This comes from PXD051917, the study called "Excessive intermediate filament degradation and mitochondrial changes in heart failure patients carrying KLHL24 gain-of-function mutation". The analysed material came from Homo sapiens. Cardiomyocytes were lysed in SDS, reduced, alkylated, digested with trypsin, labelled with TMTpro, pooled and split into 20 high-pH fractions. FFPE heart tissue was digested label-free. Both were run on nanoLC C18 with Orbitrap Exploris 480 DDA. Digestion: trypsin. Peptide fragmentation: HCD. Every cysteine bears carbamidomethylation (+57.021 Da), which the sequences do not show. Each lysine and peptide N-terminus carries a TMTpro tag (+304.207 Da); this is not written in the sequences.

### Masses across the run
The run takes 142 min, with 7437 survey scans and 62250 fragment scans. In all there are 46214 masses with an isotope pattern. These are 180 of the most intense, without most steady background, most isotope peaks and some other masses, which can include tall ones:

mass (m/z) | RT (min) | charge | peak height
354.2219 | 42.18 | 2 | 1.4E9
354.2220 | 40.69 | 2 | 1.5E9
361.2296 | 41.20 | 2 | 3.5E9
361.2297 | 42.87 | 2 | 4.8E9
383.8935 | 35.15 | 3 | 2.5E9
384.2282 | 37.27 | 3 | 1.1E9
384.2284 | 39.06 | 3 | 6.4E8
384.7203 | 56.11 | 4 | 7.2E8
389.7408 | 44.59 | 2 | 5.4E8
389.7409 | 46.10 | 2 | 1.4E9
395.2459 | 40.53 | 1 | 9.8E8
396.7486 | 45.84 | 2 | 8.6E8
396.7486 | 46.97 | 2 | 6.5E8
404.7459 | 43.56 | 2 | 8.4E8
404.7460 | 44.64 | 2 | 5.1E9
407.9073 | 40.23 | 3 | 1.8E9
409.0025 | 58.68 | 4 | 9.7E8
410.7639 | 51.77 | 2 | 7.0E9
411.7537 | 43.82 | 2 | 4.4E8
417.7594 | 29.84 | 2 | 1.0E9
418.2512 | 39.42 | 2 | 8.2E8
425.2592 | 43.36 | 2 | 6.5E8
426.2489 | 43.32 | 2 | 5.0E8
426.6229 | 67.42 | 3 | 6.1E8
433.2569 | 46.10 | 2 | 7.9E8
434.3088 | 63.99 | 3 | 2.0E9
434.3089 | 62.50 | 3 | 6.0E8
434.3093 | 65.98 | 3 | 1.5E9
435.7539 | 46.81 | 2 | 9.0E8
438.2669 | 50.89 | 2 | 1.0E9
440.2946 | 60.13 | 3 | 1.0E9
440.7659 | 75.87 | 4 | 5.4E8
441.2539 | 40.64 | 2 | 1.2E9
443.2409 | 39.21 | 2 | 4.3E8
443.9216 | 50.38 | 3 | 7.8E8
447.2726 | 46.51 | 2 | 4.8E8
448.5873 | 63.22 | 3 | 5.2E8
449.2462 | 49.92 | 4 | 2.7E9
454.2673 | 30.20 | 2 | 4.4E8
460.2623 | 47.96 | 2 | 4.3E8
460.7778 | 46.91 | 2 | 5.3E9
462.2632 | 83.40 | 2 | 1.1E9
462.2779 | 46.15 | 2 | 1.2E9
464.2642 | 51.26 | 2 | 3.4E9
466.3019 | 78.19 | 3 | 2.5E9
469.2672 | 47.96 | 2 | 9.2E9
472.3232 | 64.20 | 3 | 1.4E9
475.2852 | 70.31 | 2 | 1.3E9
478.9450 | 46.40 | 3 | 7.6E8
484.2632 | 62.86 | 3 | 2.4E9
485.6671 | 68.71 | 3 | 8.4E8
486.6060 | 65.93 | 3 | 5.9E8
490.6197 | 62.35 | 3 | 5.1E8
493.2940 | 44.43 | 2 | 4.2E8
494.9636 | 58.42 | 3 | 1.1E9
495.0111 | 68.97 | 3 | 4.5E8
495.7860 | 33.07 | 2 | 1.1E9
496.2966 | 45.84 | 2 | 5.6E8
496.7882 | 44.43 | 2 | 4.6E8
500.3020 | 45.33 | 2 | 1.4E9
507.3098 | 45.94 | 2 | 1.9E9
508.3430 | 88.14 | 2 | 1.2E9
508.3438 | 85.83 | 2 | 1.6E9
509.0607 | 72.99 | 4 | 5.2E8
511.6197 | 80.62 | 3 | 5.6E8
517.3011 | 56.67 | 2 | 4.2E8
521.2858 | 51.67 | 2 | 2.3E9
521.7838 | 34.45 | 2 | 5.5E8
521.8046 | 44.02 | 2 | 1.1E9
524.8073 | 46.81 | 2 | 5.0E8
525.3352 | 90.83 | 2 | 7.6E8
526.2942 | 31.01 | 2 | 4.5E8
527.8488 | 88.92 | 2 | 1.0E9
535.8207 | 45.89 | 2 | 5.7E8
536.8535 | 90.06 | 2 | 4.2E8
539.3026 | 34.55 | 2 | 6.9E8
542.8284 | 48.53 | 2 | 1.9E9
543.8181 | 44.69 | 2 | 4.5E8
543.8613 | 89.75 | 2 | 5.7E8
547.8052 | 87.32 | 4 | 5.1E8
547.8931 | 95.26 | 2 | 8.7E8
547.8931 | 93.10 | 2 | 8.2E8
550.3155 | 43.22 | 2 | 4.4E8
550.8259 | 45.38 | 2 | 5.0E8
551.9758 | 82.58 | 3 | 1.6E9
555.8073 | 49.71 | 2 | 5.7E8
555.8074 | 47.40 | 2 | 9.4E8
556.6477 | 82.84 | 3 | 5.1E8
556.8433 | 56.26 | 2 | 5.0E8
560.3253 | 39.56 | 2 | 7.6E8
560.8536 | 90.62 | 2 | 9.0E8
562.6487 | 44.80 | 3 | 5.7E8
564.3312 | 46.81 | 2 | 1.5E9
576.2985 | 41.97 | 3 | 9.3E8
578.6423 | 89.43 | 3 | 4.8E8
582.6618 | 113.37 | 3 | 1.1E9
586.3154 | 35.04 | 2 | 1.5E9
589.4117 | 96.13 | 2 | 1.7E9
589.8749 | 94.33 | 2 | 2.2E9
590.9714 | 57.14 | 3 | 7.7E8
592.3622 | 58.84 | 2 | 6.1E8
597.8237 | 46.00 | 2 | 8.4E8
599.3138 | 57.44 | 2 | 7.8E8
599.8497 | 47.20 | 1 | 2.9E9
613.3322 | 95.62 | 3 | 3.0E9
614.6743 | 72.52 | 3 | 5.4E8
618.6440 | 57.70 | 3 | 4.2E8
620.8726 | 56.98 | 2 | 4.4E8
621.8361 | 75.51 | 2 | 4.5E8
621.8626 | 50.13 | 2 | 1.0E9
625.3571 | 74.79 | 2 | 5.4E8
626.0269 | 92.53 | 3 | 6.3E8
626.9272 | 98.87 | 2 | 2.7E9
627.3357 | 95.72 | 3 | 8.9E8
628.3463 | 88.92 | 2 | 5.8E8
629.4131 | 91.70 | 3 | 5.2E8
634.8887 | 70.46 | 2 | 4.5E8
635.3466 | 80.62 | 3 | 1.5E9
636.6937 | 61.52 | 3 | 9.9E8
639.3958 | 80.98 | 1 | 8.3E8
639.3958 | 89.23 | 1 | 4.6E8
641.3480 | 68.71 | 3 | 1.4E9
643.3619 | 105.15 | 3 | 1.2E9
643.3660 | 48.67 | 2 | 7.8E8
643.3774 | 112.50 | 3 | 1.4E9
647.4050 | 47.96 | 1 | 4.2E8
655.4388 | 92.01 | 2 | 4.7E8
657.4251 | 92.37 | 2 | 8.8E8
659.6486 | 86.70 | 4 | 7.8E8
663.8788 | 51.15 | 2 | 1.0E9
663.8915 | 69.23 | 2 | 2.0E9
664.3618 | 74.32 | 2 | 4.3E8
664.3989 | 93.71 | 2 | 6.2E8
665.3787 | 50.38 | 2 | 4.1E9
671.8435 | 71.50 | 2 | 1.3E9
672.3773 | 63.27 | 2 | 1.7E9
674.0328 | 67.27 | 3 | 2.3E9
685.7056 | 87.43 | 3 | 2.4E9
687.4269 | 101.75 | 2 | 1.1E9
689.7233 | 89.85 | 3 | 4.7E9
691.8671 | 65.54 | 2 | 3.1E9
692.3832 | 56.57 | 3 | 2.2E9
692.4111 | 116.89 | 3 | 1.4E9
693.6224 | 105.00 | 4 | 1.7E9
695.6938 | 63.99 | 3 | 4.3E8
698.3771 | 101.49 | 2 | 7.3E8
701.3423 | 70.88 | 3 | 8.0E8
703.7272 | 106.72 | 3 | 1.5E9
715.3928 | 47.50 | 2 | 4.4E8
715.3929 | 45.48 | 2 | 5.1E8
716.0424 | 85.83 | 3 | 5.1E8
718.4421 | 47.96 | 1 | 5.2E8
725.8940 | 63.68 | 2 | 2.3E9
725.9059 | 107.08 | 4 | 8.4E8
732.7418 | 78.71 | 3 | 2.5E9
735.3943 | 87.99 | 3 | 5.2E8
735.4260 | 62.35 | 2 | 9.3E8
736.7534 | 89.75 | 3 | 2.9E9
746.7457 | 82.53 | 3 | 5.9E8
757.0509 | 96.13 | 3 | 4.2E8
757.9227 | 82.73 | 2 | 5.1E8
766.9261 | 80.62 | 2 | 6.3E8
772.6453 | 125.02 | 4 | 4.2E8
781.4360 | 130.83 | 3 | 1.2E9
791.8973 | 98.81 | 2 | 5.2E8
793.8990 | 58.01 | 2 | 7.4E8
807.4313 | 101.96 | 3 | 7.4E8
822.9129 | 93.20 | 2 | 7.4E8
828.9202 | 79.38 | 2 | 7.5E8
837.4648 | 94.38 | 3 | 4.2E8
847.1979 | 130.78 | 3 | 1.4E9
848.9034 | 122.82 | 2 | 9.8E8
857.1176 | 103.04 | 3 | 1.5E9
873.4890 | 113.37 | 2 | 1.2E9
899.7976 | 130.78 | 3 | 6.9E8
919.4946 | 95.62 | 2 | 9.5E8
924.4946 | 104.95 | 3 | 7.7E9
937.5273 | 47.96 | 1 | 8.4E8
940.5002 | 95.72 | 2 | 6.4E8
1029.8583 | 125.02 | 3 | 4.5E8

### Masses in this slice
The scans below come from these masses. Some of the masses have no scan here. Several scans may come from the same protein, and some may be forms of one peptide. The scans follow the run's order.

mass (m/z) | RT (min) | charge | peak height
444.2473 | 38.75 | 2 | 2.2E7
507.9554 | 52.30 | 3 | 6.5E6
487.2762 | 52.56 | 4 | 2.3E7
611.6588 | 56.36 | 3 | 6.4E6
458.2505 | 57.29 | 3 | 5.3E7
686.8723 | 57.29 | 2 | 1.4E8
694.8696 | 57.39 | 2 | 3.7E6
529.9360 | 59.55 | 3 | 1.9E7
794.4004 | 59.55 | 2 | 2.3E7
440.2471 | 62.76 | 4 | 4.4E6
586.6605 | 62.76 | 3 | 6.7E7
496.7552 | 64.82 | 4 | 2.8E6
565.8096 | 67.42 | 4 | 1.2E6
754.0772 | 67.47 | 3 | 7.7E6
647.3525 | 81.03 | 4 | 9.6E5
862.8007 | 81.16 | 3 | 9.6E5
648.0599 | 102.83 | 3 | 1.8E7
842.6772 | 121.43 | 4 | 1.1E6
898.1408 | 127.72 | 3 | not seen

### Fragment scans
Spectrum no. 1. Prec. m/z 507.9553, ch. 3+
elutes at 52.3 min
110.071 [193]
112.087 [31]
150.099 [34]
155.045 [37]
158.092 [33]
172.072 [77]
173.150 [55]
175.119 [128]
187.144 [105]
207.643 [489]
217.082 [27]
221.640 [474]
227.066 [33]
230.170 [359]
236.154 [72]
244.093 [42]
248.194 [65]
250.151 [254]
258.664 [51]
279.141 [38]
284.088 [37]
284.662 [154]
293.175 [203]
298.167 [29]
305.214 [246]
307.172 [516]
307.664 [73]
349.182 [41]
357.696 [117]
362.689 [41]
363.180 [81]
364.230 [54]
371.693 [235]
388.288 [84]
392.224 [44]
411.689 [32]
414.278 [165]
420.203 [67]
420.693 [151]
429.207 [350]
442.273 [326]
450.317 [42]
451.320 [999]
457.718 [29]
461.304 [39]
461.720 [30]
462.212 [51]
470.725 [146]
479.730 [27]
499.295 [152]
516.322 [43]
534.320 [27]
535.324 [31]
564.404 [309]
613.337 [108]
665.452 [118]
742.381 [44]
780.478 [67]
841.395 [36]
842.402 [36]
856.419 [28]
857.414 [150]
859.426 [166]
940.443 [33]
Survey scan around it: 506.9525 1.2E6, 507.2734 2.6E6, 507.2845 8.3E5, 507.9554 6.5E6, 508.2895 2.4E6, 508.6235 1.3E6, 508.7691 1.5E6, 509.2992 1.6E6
Peptide: HGNEDTIK - secure
Source protein: Pre-mRNA-splicing factor SYF1 (XAB2, Q9HCS7)
Peak assignments:
- 451.320: y1
- 307.172: b3(2+)
- 221.640: b1(2+)
- 429.207: b5(2+)
- 442.273: b1
- 564.404: y2
- 250.151: b2(2+)
- 305.214: cleaved tag
- 371.693: b4(2+)
- 110.071: H immonium
- 414.278: a1
- 499.295: b2
- 420.693: b5-NH3(2+)
- 857.414: b5
- 470.725: b6-H2O(2+)
- 665.452: y3
- 613.337: b3
- 363.180: b4-NH3(2+)
- 172.072: internal GN
- 420.203: b5-H2O(2+)
- 780.478: y4
- 742.381: b4
- 244.093: internal NE
- 362.689: b4-H2O(2+)
- 940.443: b6-H2O
- 298.167: b3-H2O(2+)
- 479.730: b6(2+)
- 217.082: internal DT

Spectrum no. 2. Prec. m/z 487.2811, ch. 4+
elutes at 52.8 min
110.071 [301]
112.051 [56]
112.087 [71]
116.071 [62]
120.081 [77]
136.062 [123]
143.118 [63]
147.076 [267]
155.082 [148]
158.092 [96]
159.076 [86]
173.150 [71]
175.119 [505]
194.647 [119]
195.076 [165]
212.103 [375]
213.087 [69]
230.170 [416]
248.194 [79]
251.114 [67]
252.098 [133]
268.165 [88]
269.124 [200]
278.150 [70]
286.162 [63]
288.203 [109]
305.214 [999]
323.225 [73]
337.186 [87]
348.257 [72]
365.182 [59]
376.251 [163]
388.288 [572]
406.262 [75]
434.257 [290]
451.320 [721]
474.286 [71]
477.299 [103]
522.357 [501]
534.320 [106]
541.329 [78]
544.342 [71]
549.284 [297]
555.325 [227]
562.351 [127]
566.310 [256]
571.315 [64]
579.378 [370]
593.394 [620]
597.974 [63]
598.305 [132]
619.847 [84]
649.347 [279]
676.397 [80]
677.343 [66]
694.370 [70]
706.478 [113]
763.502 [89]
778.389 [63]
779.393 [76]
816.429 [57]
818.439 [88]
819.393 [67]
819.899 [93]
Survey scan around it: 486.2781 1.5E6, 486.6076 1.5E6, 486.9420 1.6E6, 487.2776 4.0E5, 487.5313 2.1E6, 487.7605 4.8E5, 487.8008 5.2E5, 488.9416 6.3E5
Peptide: EDQKEEKQ - secure
Source protein: Stress-70 protein, mitochondrial (HSPA9, P38646)
Peak assignments:
- 305.214: cleaved tag
- 579.378: y2
- 549.284: b2
- 434.257: b1
- 649.347: a3
- 147.076: y1
- 555.325: b4(2+)
- 562.351: y2-NH3
- 619.847: b5(2+)
- 406.262: a1
- 677.343: b3

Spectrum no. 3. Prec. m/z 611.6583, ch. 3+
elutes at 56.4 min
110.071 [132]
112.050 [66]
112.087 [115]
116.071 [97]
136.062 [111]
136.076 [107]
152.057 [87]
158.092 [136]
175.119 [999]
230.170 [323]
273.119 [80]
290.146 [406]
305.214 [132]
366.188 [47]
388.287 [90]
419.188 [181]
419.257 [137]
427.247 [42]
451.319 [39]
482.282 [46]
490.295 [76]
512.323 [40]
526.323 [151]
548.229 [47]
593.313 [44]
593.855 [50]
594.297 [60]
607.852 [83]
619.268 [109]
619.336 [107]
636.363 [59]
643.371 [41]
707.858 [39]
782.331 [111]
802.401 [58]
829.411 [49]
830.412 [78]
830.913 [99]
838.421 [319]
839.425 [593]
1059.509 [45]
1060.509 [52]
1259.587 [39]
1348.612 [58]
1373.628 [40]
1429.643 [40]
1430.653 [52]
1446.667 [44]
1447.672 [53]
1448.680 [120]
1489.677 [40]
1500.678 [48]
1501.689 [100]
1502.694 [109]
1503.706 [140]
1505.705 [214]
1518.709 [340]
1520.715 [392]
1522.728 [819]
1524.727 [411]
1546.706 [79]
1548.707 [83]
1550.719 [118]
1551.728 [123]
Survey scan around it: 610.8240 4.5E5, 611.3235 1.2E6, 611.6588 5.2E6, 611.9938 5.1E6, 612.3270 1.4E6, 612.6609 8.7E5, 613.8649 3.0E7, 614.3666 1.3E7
Peptide: NAEKYAEEDR - secure
Source protein: Stress-70 protein, mitochondrial (HSPA9, P38646)
Peak assignments:
- 175.119: y1
- 290.146: y2
- 419.188: y3
- 526.323: b4(2+)
- 419.257: b1
- 158.092: y1-NH3
- 305.214: cleaved tag
- 112.087: R-NH3 immonium
- 782.331: y6
- 619.268: y5
- 619.336: b3
- 136.076: Y immonium
- 607.852: b5(2+)
- 273.119: y2-NH3
- 490.295: b2
- 548.229: y4
- 643.371: b6(2+)
- 707.858: y9(2+)

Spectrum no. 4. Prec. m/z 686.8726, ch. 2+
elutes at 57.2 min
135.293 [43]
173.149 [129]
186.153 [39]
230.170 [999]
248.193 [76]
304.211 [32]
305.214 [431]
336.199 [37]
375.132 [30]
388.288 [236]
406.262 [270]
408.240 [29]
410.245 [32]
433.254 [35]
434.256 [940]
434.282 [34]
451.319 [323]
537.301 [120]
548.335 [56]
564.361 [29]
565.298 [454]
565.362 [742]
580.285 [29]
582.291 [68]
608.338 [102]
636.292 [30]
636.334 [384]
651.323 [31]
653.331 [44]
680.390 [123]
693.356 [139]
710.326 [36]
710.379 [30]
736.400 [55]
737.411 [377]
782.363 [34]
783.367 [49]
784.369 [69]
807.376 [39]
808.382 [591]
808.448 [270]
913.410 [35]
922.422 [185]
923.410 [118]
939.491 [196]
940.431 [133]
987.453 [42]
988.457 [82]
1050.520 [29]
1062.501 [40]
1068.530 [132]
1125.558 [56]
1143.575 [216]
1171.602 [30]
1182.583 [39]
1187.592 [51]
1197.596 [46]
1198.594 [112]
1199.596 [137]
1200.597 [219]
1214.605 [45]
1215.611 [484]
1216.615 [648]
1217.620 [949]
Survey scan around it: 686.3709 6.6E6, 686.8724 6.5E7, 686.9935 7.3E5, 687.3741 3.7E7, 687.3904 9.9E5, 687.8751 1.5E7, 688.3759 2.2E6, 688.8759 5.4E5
Peptide: EMAGDNK - secure
Source protein: Stress-70 protein, mitochondrial (HSPA9, P38646)
Peak assignments:
- 434.256: b1
- 565.362: y2
- 808.382: b5
- 565.298: b2
- 305.214: cleaved tag
- 636.334: b3
- 737.411: y4
- 451.319: y1
- 406.262: a1
- 808.448: y5
- 939.491: y6
- 922.422: b6
- 693.356: b4
- 680.390: y3
- 537.301: a2
- 608.338: a3
- 548.335: y2-NH3
- 375.132: internal MAGD

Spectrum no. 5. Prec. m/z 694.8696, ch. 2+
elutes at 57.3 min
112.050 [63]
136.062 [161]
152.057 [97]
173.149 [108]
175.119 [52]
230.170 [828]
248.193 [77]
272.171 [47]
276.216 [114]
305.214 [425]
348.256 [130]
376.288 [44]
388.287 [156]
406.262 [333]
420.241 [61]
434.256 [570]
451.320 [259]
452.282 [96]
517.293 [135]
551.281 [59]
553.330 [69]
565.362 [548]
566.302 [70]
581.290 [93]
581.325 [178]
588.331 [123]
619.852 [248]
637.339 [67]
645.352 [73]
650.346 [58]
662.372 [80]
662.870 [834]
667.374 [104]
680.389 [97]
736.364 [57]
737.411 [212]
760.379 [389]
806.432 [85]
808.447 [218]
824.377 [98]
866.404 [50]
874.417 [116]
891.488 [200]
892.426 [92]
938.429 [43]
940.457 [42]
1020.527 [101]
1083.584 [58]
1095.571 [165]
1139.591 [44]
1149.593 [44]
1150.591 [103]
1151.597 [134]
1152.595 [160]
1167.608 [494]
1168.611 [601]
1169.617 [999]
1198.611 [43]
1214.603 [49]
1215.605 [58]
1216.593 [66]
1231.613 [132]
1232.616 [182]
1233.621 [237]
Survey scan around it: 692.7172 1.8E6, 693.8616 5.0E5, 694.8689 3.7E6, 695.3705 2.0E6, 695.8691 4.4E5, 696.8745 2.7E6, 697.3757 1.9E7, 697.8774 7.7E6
Relative to scan 4, the neutral mass is about 15.99 Da heavier. Shared peaks include that scan's b1, y1, y2, y3, y4 and y5. Shifted by that mass: scan 4's b2 to 581.290, b5 to 824.377.
Peptide: EM[+15.9949]AGDNK - secure
Source protein: Stress-70 protein, mitochondrial (HSPA9, P38646)
Peak assignments:
- 662.870: parent-CH4SO(2+)
- 434.256: b1
- 565.362: y2
- 305.214: cleaved tag
- 760.379: b5-CH4SO
- 406.262: a1
- 451.320: y1
- 808.447: y5
- 737.411: y4
- 891.488: y6-CH4SO
- 517.293: b2-CH4SO
- 588.331: b3-CH4SO
- 874.417: b6-CH4SO
- 824.377: b5
- 680.389: y3
- 581.290: b2
- 662.372: y3-H2O
- 645.352: b4-CH4SO

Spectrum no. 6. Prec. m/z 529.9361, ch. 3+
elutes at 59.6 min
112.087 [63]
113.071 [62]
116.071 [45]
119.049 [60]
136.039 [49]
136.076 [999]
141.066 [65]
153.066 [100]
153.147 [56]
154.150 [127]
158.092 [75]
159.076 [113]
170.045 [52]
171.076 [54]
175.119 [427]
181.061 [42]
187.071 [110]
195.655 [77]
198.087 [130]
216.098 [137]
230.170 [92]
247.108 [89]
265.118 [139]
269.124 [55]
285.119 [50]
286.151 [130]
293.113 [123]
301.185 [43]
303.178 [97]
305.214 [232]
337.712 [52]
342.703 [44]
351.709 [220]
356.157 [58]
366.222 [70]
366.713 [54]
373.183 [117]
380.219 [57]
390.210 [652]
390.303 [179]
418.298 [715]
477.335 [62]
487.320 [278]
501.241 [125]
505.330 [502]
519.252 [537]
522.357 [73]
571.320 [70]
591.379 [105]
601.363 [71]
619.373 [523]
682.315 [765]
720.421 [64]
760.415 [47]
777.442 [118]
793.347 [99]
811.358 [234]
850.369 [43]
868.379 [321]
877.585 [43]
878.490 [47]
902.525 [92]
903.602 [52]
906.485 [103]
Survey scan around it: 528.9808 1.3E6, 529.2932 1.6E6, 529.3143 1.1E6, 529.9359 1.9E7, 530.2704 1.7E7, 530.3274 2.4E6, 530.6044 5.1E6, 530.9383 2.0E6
Peptide: LSNTGEYESQR - secure
Source protein: Isoform 2 of Probable thioesterase PNKD (PNKD, Q8N490-2)
Peak assignments:
- 136.076: Y immonium
- 682.315: y5
- 418.298: b1
- 390.210: y3
- 519.252: y4
- 619.373: b3
- 505.330: b2
- 175.119: y1
- 868.379: y7
- 487.320: b2-H2O
- 811.358: y6
- 305.214: cleaved tag
- 390.303: a1
- 265.118: internal EY-CO
- 216.098: internal NT
- 198.087: internal NT-H2O
- 286.151: y2-NH3
- 501.241: y4-H2O
- 293.113: internal EY
- 777.442: b5
- 373.183: y3-NH3
- 159.076: internal TG
- 187.071: internal GE
- 591.379: a3
- 906.485: b6
- 793.347: y6-H2O
- 303.178: y2
- 158.092: y1-NH3
- 601.363: b3-H2O
- 141.066: internal TG-H2O
- 720.421: b4
- 112.087: R-NH3 immonium
- 477.335: a2
- 760.415: b5-NH3
- 878.490: a6
- 850.369: y7-H2O

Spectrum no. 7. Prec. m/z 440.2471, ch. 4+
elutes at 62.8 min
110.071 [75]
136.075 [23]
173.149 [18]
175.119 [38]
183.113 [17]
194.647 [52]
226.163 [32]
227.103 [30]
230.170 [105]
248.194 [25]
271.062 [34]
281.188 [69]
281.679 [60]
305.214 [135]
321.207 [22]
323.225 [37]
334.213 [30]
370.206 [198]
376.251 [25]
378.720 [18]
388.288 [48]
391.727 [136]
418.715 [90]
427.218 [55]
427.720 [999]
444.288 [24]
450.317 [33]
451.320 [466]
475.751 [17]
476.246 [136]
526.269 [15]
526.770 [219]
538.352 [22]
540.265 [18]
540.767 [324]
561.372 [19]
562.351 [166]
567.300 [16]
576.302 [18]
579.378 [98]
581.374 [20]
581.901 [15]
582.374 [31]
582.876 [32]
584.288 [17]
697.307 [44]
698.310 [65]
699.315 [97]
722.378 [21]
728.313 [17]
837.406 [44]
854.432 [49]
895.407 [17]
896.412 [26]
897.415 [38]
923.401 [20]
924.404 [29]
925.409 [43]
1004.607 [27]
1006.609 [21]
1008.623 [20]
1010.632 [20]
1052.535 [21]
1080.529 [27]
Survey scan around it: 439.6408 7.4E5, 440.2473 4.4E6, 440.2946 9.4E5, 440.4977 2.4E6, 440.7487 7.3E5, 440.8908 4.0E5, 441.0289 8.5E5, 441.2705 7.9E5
Peptide: RYDDPEVQK - secure
Source protein: Stress-70 protein, mitochondrial (HSPA9, P38646)
Peak assignments:
- 427.720: b4(2+)
- 451.320: y1
- 540.767: b6(2+)
- 370.206: b3(2+)
- 562.351: y2-NH3
- 476.246: b5(2+)
- 305.214: cleaved tag
- 579.378: y2
- 418.715: b4-H2O(2+)
- 281.679: y2-NH3(2+)
- 854.432: b4
- 837.406: b4-NH3
- 226.163: y1(2+)
- 227.103: internal PE
- 1080.529: b6
- 136.075: Y immonium
- 722.378: b3-NH3
- 1052.535: a6

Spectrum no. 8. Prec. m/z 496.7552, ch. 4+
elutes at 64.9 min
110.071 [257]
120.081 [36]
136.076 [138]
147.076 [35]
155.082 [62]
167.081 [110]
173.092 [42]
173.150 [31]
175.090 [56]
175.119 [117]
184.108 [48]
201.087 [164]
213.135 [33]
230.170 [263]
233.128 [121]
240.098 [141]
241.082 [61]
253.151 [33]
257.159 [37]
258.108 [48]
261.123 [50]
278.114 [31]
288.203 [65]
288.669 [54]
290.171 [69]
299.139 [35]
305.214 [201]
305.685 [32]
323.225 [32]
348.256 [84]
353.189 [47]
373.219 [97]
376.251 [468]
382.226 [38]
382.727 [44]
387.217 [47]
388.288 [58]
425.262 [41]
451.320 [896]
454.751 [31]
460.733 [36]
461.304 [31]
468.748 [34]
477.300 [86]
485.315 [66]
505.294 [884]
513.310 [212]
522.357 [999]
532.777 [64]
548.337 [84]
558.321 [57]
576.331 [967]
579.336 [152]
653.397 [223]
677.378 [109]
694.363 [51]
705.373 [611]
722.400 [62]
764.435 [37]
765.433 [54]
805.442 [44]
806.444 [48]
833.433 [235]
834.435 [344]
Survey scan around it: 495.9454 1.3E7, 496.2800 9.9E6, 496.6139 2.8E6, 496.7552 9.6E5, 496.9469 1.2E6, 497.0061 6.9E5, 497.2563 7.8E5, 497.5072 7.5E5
Peptide: AHPYYAGPEDGPHLR - secure
Source protein: TBC1 domain family member 25 (TBC1D25, Q3MII6)
Peak assignments:
- 376.251: b1
- 110.071: H immonium
- 513.310: b2
- 305.214: cleaved tag
- 579.336: y5
- 136.076: Y immonium
- 175.119: y1
- 348.256: a1
- 290.171: y5(2+)
- 485.315: a2
- 288.203: y2
- 532.777: b7(2+)
- 694.363: y6
- 387.217: b4(2+)
- 425.262: y3
- 257.159: b2(2+)
- 460.733: y8(2+)
- 468.748: b5(2+)
- 253.151: y4-NH3(2+)
- 213.135: y3(2+)
- 305.685: b3(2+)
Likely interfering peptide: AEAEQMAK (3+), giving y1 451.320, b2 505.294, y2 522.357, b3 576.331, y3 653.397, b4 705.373, b5 833.433

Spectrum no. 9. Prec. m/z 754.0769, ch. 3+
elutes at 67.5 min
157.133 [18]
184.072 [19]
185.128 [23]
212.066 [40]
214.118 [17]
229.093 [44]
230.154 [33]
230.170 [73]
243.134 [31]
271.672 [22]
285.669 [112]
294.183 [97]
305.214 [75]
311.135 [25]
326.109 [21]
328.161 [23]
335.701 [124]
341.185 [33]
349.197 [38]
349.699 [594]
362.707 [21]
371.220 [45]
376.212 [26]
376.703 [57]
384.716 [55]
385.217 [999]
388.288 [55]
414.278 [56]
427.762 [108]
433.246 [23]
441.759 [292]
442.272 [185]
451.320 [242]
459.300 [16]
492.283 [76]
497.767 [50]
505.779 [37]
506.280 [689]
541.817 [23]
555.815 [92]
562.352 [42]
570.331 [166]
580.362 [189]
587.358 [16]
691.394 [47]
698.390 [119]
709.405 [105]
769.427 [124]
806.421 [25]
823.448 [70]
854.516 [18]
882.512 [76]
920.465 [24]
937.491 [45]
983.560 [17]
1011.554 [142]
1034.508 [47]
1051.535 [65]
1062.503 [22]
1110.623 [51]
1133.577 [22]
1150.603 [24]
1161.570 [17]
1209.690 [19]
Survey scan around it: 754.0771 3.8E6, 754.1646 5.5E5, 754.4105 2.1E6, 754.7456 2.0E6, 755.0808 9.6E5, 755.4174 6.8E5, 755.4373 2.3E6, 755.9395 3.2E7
Peptide: HQQALEVVNNNEEK - secure
Source protein: Secernin-3 (SCRN3, Q0VDG4)
Peak assignments:
- 385.217: b4(2+)
- 506.280: b6(2+)
- 349.699: b3(2+)
- 441.759: b5(2+)
- 451.320: y1
- 580.362: y2
- 442.272: b1
- 570.331: b2
- 1011.554: b6
- 769.427: b4
- 698.390: b3
- 285.669: b2(2+)
- 709.405: y3
- 555.815: b7(2+)
- 882.512: b5
- 305.214: cleaved tag
- 823.448: y4
- 1051.535: y6
- 376.703: b4-NH3(2+)
- 414.278: a1
- 1110.623: b7
- 497.767: b6-NH3(2+)
- 691.394: y3-H2O
- 1034.508: y6-NH3
- 937.491: y5
- 229.093: internal NN
- 562.352: y2-H2O
- 341.185: b3-NH3(2+)
- 243.134: internal LE
- 376.212: b4-H2O(2+)
- 806.421: y4-NH3
- 920.465: y5-NH3
- 1150.603: y7
- 433.246: b5-NH3(2+)
- 185.128: internal AL
- 328.161: internal QQA
- 1133.577: y7-NH3
- 1209.690: b8
- 854.516: a5
- 157.133: internal AL-CO
- 214.118: internal VN
- 983.560: a6

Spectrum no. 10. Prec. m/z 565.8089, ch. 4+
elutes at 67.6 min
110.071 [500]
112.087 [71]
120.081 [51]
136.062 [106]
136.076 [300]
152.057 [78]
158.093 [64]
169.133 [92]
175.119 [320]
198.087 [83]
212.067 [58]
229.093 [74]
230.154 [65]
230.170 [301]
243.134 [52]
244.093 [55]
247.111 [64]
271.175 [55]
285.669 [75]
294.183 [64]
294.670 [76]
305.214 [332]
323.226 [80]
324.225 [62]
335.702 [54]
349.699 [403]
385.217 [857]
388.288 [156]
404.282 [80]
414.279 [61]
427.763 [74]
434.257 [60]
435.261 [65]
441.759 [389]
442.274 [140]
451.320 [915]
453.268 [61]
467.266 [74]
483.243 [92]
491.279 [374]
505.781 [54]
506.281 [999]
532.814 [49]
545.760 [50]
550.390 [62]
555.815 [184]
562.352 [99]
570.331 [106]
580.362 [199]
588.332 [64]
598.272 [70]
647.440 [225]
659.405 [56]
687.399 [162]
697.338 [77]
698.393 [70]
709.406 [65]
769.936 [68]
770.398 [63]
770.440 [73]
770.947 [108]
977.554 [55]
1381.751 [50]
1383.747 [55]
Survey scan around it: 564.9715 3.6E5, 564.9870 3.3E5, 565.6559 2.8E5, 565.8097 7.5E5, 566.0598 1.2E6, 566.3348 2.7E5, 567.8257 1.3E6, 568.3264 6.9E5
The same neutral mass as scan 9, at another charge and at about the same time. Shared peaks include that scan's b3(2+), b4(2+), b5(2+), b6(2+), b7(2+), y1, y2 and y3.
Peptide: HQQALEVVNNNEEK - secure
Source protein: Secernin-3 (SCRN3, Q0VDG4)
Peak assignments:
- 506.281: b6(2+)
- 451.320: y1
- 385.217: b4(2+)
- 110.071: H immonium
- 349.699: b3(2+)
- 441.759: b5(2+)
- 305.214: cleaved tag
- 580.362: y2
- 555.815: b7(2+)
- 442.274: b1
- 570.331: b2
- 562.352: y2-H2O
- 285.669: b2(2+)
- 229.093: internal NN
- 698.393: b3
- 709.406: y3
- 414.279: a1
- 244.093: internal NE
- 243.134: internal LE

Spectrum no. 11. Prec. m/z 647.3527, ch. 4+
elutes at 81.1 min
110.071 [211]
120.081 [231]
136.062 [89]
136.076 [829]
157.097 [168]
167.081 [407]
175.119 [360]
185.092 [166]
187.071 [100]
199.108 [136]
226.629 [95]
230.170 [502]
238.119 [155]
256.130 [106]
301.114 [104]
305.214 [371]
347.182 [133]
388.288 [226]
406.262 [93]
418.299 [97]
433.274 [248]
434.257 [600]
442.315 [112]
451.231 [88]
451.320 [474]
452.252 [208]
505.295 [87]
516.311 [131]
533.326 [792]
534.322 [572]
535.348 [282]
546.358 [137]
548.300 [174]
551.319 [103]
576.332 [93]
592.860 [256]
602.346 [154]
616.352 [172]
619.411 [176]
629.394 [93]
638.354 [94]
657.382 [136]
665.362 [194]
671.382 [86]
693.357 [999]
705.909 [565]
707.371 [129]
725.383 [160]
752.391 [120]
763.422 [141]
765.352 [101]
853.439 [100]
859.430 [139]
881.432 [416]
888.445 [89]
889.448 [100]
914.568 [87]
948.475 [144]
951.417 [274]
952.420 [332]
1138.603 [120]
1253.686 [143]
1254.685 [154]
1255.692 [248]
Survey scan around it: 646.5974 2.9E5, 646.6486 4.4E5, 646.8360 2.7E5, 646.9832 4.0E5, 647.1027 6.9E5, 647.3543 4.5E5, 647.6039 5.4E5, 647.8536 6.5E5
Peptide: EVCPSAIDPEDGEKK - secure
Source protein: Autophagy protein 5 (ATG5, Q9H1Y0)
Peak assignments:
- 693.357: b3
- 533.326: b2
- 434.257: b1
- 705.909: y7(2+)
- 451.320: y1
- 305.214: cleaved tag
- 535.348: y4(2+)
- 592.860: y5(2+)
- 665.362: a3
- 238.119: internal PSA-H2O
- 948.475: b6
- 763.422: y8(2+)
- 859.430: b5-H2O
- 657.382: y6(2+)
- 442.315: y2(2+)
- 256.130: internal PSA
- 406.262: a1
Likely interfering peptide: M[+15.9949]VSSYVGENAEFER (3+), giving y1 175.119, y3 451.231, b2 551.319, b3 638.354, b4 725.383, y6 765.352, b5 888.445, y8 951.417

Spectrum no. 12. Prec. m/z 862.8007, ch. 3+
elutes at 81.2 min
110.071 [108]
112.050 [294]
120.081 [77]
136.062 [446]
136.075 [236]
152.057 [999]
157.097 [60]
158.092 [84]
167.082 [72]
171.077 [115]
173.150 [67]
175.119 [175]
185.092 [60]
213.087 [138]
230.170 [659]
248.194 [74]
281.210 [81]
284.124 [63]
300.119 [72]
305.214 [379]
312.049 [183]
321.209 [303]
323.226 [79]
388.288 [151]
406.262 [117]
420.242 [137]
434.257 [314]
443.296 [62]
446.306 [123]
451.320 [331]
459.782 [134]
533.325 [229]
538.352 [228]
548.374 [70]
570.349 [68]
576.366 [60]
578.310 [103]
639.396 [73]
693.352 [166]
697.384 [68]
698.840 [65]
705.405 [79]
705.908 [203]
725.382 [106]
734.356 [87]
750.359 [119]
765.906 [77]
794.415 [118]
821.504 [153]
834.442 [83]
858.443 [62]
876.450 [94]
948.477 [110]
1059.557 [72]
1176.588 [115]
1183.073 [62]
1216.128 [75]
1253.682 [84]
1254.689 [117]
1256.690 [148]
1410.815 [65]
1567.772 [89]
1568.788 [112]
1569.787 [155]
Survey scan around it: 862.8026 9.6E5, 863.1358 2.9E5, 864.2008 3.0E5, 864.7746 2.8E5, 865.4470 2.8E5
The same neutral mass as scan 11, at another charge and at about the same time. Shared peaks include scan 11's b1, b2, b3, b6, y1 and y7(2+).
Peptide: EVCPSAIDPEDGEKK - probable
Source protein: Autophagy protein 5 (ATG5, Q9H1Y0)
Peak assignments:
- 305.214: cleaved tag
- 451.320: y1
- 434.257: b1
- 533.325: b2
- 705.908: y7(2+)
- 693.352: b3
- 406.262: a1
- 1176.588: b8
- 948.477: b6
- 1410.815: y7

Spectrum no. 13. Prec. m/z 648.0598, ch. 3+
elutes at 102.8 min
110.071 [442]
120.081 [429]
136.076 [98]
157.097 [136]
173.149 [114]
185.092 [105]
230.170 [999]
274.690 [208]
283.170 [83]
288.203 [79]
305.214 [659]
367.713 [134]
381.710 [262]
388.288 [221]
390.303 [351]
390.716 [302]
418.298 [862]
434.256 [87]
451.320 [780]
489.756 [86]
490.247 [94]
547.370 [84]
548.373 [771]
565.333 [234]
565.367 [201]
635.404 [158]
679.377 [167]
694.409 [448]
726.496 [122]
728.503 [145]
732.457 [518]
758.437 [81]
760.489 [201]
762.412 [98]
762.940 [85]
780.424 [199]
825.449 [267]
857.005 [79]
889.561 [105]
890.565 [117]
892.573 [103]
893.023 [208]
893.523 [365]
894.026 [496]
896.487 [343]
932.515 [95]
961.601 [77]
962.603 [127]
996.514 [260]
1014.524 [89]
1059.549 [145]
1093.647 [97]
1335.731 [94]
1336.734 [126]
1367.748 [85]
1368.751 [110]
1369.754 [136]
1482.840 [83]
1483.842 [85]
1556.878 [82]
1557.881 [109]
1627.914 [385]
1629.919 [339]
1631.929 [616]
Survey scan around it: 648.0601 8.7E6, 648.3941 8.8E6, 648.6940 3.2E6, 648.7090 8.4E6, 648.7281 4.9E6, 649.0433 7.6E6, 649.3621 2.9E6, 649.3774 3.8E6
Peptide: LFEMAYKK - secure
Source protein: Stress-70 protein, mitochondrial (HSPA9, P38646)
Peak assignments:
- 418.298: b1
- 451.320: y1
- 305.214: cleaved tag
- 694.409: b3
- 120.081: F immonium
- 390.303: a1
- 896.487: b5
- 825.449: b4
- 565.367: b2
- 1059.549: b6
- 136.076: Y immonium
- 762.940: y7(2+)
Likely interfering peptide: IM[+15.9949]NTFSVVPSPK (3+), giving y2 548.373, b2 565.333, y3 635.404, b3 679.377, y4 732.457, b4 780.424, b6 1014.524

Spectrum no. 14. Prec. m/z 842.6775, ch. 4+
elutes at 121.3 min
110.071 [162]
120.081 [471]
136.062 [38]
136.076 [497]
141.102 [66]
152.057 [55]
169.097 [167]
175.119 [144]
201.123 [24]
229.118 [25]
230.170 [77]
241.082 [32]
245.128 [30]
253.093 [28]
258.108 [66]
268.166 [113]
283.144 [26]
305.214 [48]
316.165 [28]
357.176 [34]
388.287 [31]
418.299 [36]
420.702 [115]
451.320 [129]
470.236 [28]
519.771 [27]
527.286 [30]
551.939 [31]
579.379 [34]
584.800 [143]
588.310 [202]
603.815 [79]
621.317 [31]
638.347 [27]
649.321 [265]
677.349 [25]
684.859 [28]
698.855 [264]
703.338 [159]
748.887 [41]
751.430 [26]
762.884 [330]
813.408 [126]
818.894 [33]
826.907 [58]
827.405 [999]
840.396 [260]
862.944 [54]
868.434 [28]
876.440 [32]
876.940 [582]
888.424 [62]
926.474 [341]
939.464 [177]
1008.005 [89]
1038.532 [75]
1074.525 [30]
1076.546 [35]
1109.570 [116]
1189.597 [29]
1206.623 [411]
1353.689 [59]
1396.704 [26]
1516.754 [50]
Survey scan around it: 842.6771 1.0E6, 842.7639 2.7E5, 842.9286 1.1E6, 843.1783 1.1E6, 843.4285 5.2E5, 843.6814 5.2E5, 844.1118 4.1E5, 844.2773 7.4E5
Peptide: NSDRLYDEVQEVVYFPAVVHDNLGER - secure
Source protein: Secernin-3 (SCRN3, Q0VDG4)
Peak assignments:
- 827.405: b11(2+)
- 876.940: b12(2+)
- 136.076: Y immonium
- 120.081: F immonium
- 1206.623: y11
- 926.474: b13(2+)
- 762.884: b10(2+)
- 649.321: b8(2+)
- 698.855: b9(2+)
- 840.396: y7
- 588.310: y5
- 939.464: y8
- 169.097: internal PA
- 110.071: H immonium
- 703.338: y6
- 175.119: y1
- 584.800: b7(2+)
- 1109.570: y10
- 420.702: y7(2+)
- 268.166: internal PAV
- 1008.005: b14(2+)
- 603.815: y11(2+)
- 1038.532: y9
- 141.102: internal PA-CO
- 258.108: internal QE
- 1353.689: y12
- 1516.754: y13
- 305.214: cleaved tag
- 357.176: internal EVQ
- 818.894: b11-NH3(2+)
- 621.317: b3
- 245.128: internal FP
- 527.286: b6(2+)
- 1189.597: y11-NH3
- 470.236: y8(2+)
- 868.434: b12-NH3(2+)
- 253.093: internal HD
- 316.165: internal FPA
- 519.771: y9(2+)
- 1396.704: b9
- 229.118: internal EV
- 677.349: y12(2+)
- 201.123: internal EV-CO

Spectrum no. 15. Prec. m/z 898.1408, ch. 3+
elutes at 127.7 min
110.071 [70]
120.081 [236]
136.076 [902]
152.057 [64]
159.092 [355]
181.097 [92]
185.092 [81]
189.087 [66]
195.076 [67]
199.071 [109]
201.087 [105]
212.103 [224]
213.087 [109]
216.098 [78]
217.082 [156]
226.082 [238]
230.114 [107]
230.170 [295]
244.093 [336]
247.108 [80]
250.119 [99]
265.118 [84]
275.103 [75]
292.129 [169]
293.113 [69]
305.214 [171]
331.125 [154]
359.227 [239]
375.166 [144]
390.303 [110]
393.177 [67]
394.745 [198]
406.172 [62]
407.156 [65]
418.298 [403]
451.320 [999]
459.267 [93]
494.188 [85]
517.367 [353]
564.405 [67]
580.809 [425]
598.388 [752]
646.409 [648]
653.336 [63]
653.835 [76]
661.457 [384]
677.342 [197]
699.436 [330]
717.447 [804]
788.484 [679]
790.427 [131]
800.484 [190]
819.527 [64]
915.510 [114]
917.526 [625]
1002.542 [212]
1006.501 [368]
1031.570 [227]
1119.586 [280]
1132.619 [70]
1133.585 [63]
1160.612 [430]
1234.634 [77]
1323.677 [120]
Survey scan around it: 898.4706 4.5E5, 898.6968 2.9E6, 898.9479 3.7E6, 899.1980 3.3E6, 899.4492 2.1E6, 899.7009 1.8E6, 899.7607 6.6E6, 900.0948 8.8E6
Peptide: QEDISEIWFEYEGTPLK - secure
Source protein: Autophagy protein 5 (ATG5, Q9H1Y0)
Peak assignments:
- 451.320: y1
- 136.076: Y immonium
- 661.457: y3
- 1006.501: b6
- 159.092: W immonium
- 1119.586: b7
- 120.081: F immonium
- 677.342: b3
- 305.214: cleaved tag
- 790.427: b4
- 564.405: y2
- 819.527: y5

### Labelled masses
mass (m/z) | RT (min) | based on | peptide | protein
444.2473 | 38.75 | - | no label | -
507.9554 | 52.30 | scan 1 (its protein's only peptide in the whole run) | HGNEDTIK | XAB2 (rests on one peptide)
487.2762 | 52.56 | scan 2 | EDQKEEKQ | HSPA9
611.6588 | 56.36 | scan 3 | NAEKYAEEDR | HSPA9
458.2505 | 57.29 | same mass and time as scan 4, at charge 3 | EMAGDNK | HSPA9
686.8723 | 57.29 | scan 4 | EMAGDNK | HSPA9
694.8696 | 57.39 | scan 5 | EM[+15.9949]AGDNK | HSPA9
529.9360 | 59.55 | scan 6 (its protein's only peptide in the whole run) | LSNTGEYESQR | PNKD (rests on one peptide)
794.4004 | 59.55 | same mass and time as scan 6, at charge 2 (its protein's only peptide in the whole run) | LSNTGEYESQR | PNKD (rests on one peptide)
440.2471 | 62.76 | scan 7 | RYDDPEVQK | HSPA9
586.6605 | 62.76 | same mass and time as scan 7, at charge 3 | RYDDPEVQK | HSPA9
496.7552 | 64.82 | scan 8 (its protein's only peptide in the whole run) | AHPYYAGPEDGPHLR | TBC1D25 (rests on one peptide)
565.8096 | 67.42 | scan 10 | HQQALEVVNNNEEK | SCRN3
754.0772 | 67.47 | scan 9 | HQQALEVVNNNEEK | SCRN3
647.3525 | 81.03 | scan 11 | EVCPSAIDPEDGEKK | ATG5
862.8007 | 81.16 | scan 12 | EVCPSAIDPEDGEKK | ATG5
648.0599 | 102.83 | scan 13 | LFEMAYKK | HSPA9
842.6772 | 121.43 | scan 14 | NSDRLYDEVQEVVYFPAVVHDNLGER | SCRN3
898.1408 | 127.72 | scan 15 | QEDISEIWFEYEGTPLK | ATG5

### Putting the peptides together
- Scans 2, 3, 4, 5, 7 and 13: 5 peptides of Stress-70 protein, mitochondrial (HSPA9, P38646). These scans cover residues 127-135, 492-498, 564-573, 647-654 and 672-679 of its 679 residues.
- Scans 9, 10 and 14: 2 peptides of Secernin-3 (SCRN3, Q0VDG4). These scans cover residues 26-51 and 353-366 of its 424 residues.
- Scans 11, 12 and 15: 2 peptides of Autophagy protein 5 (ATG5, Q9H1Y0). These scans cover residues 62-78 and 221-235 of its 275 residues.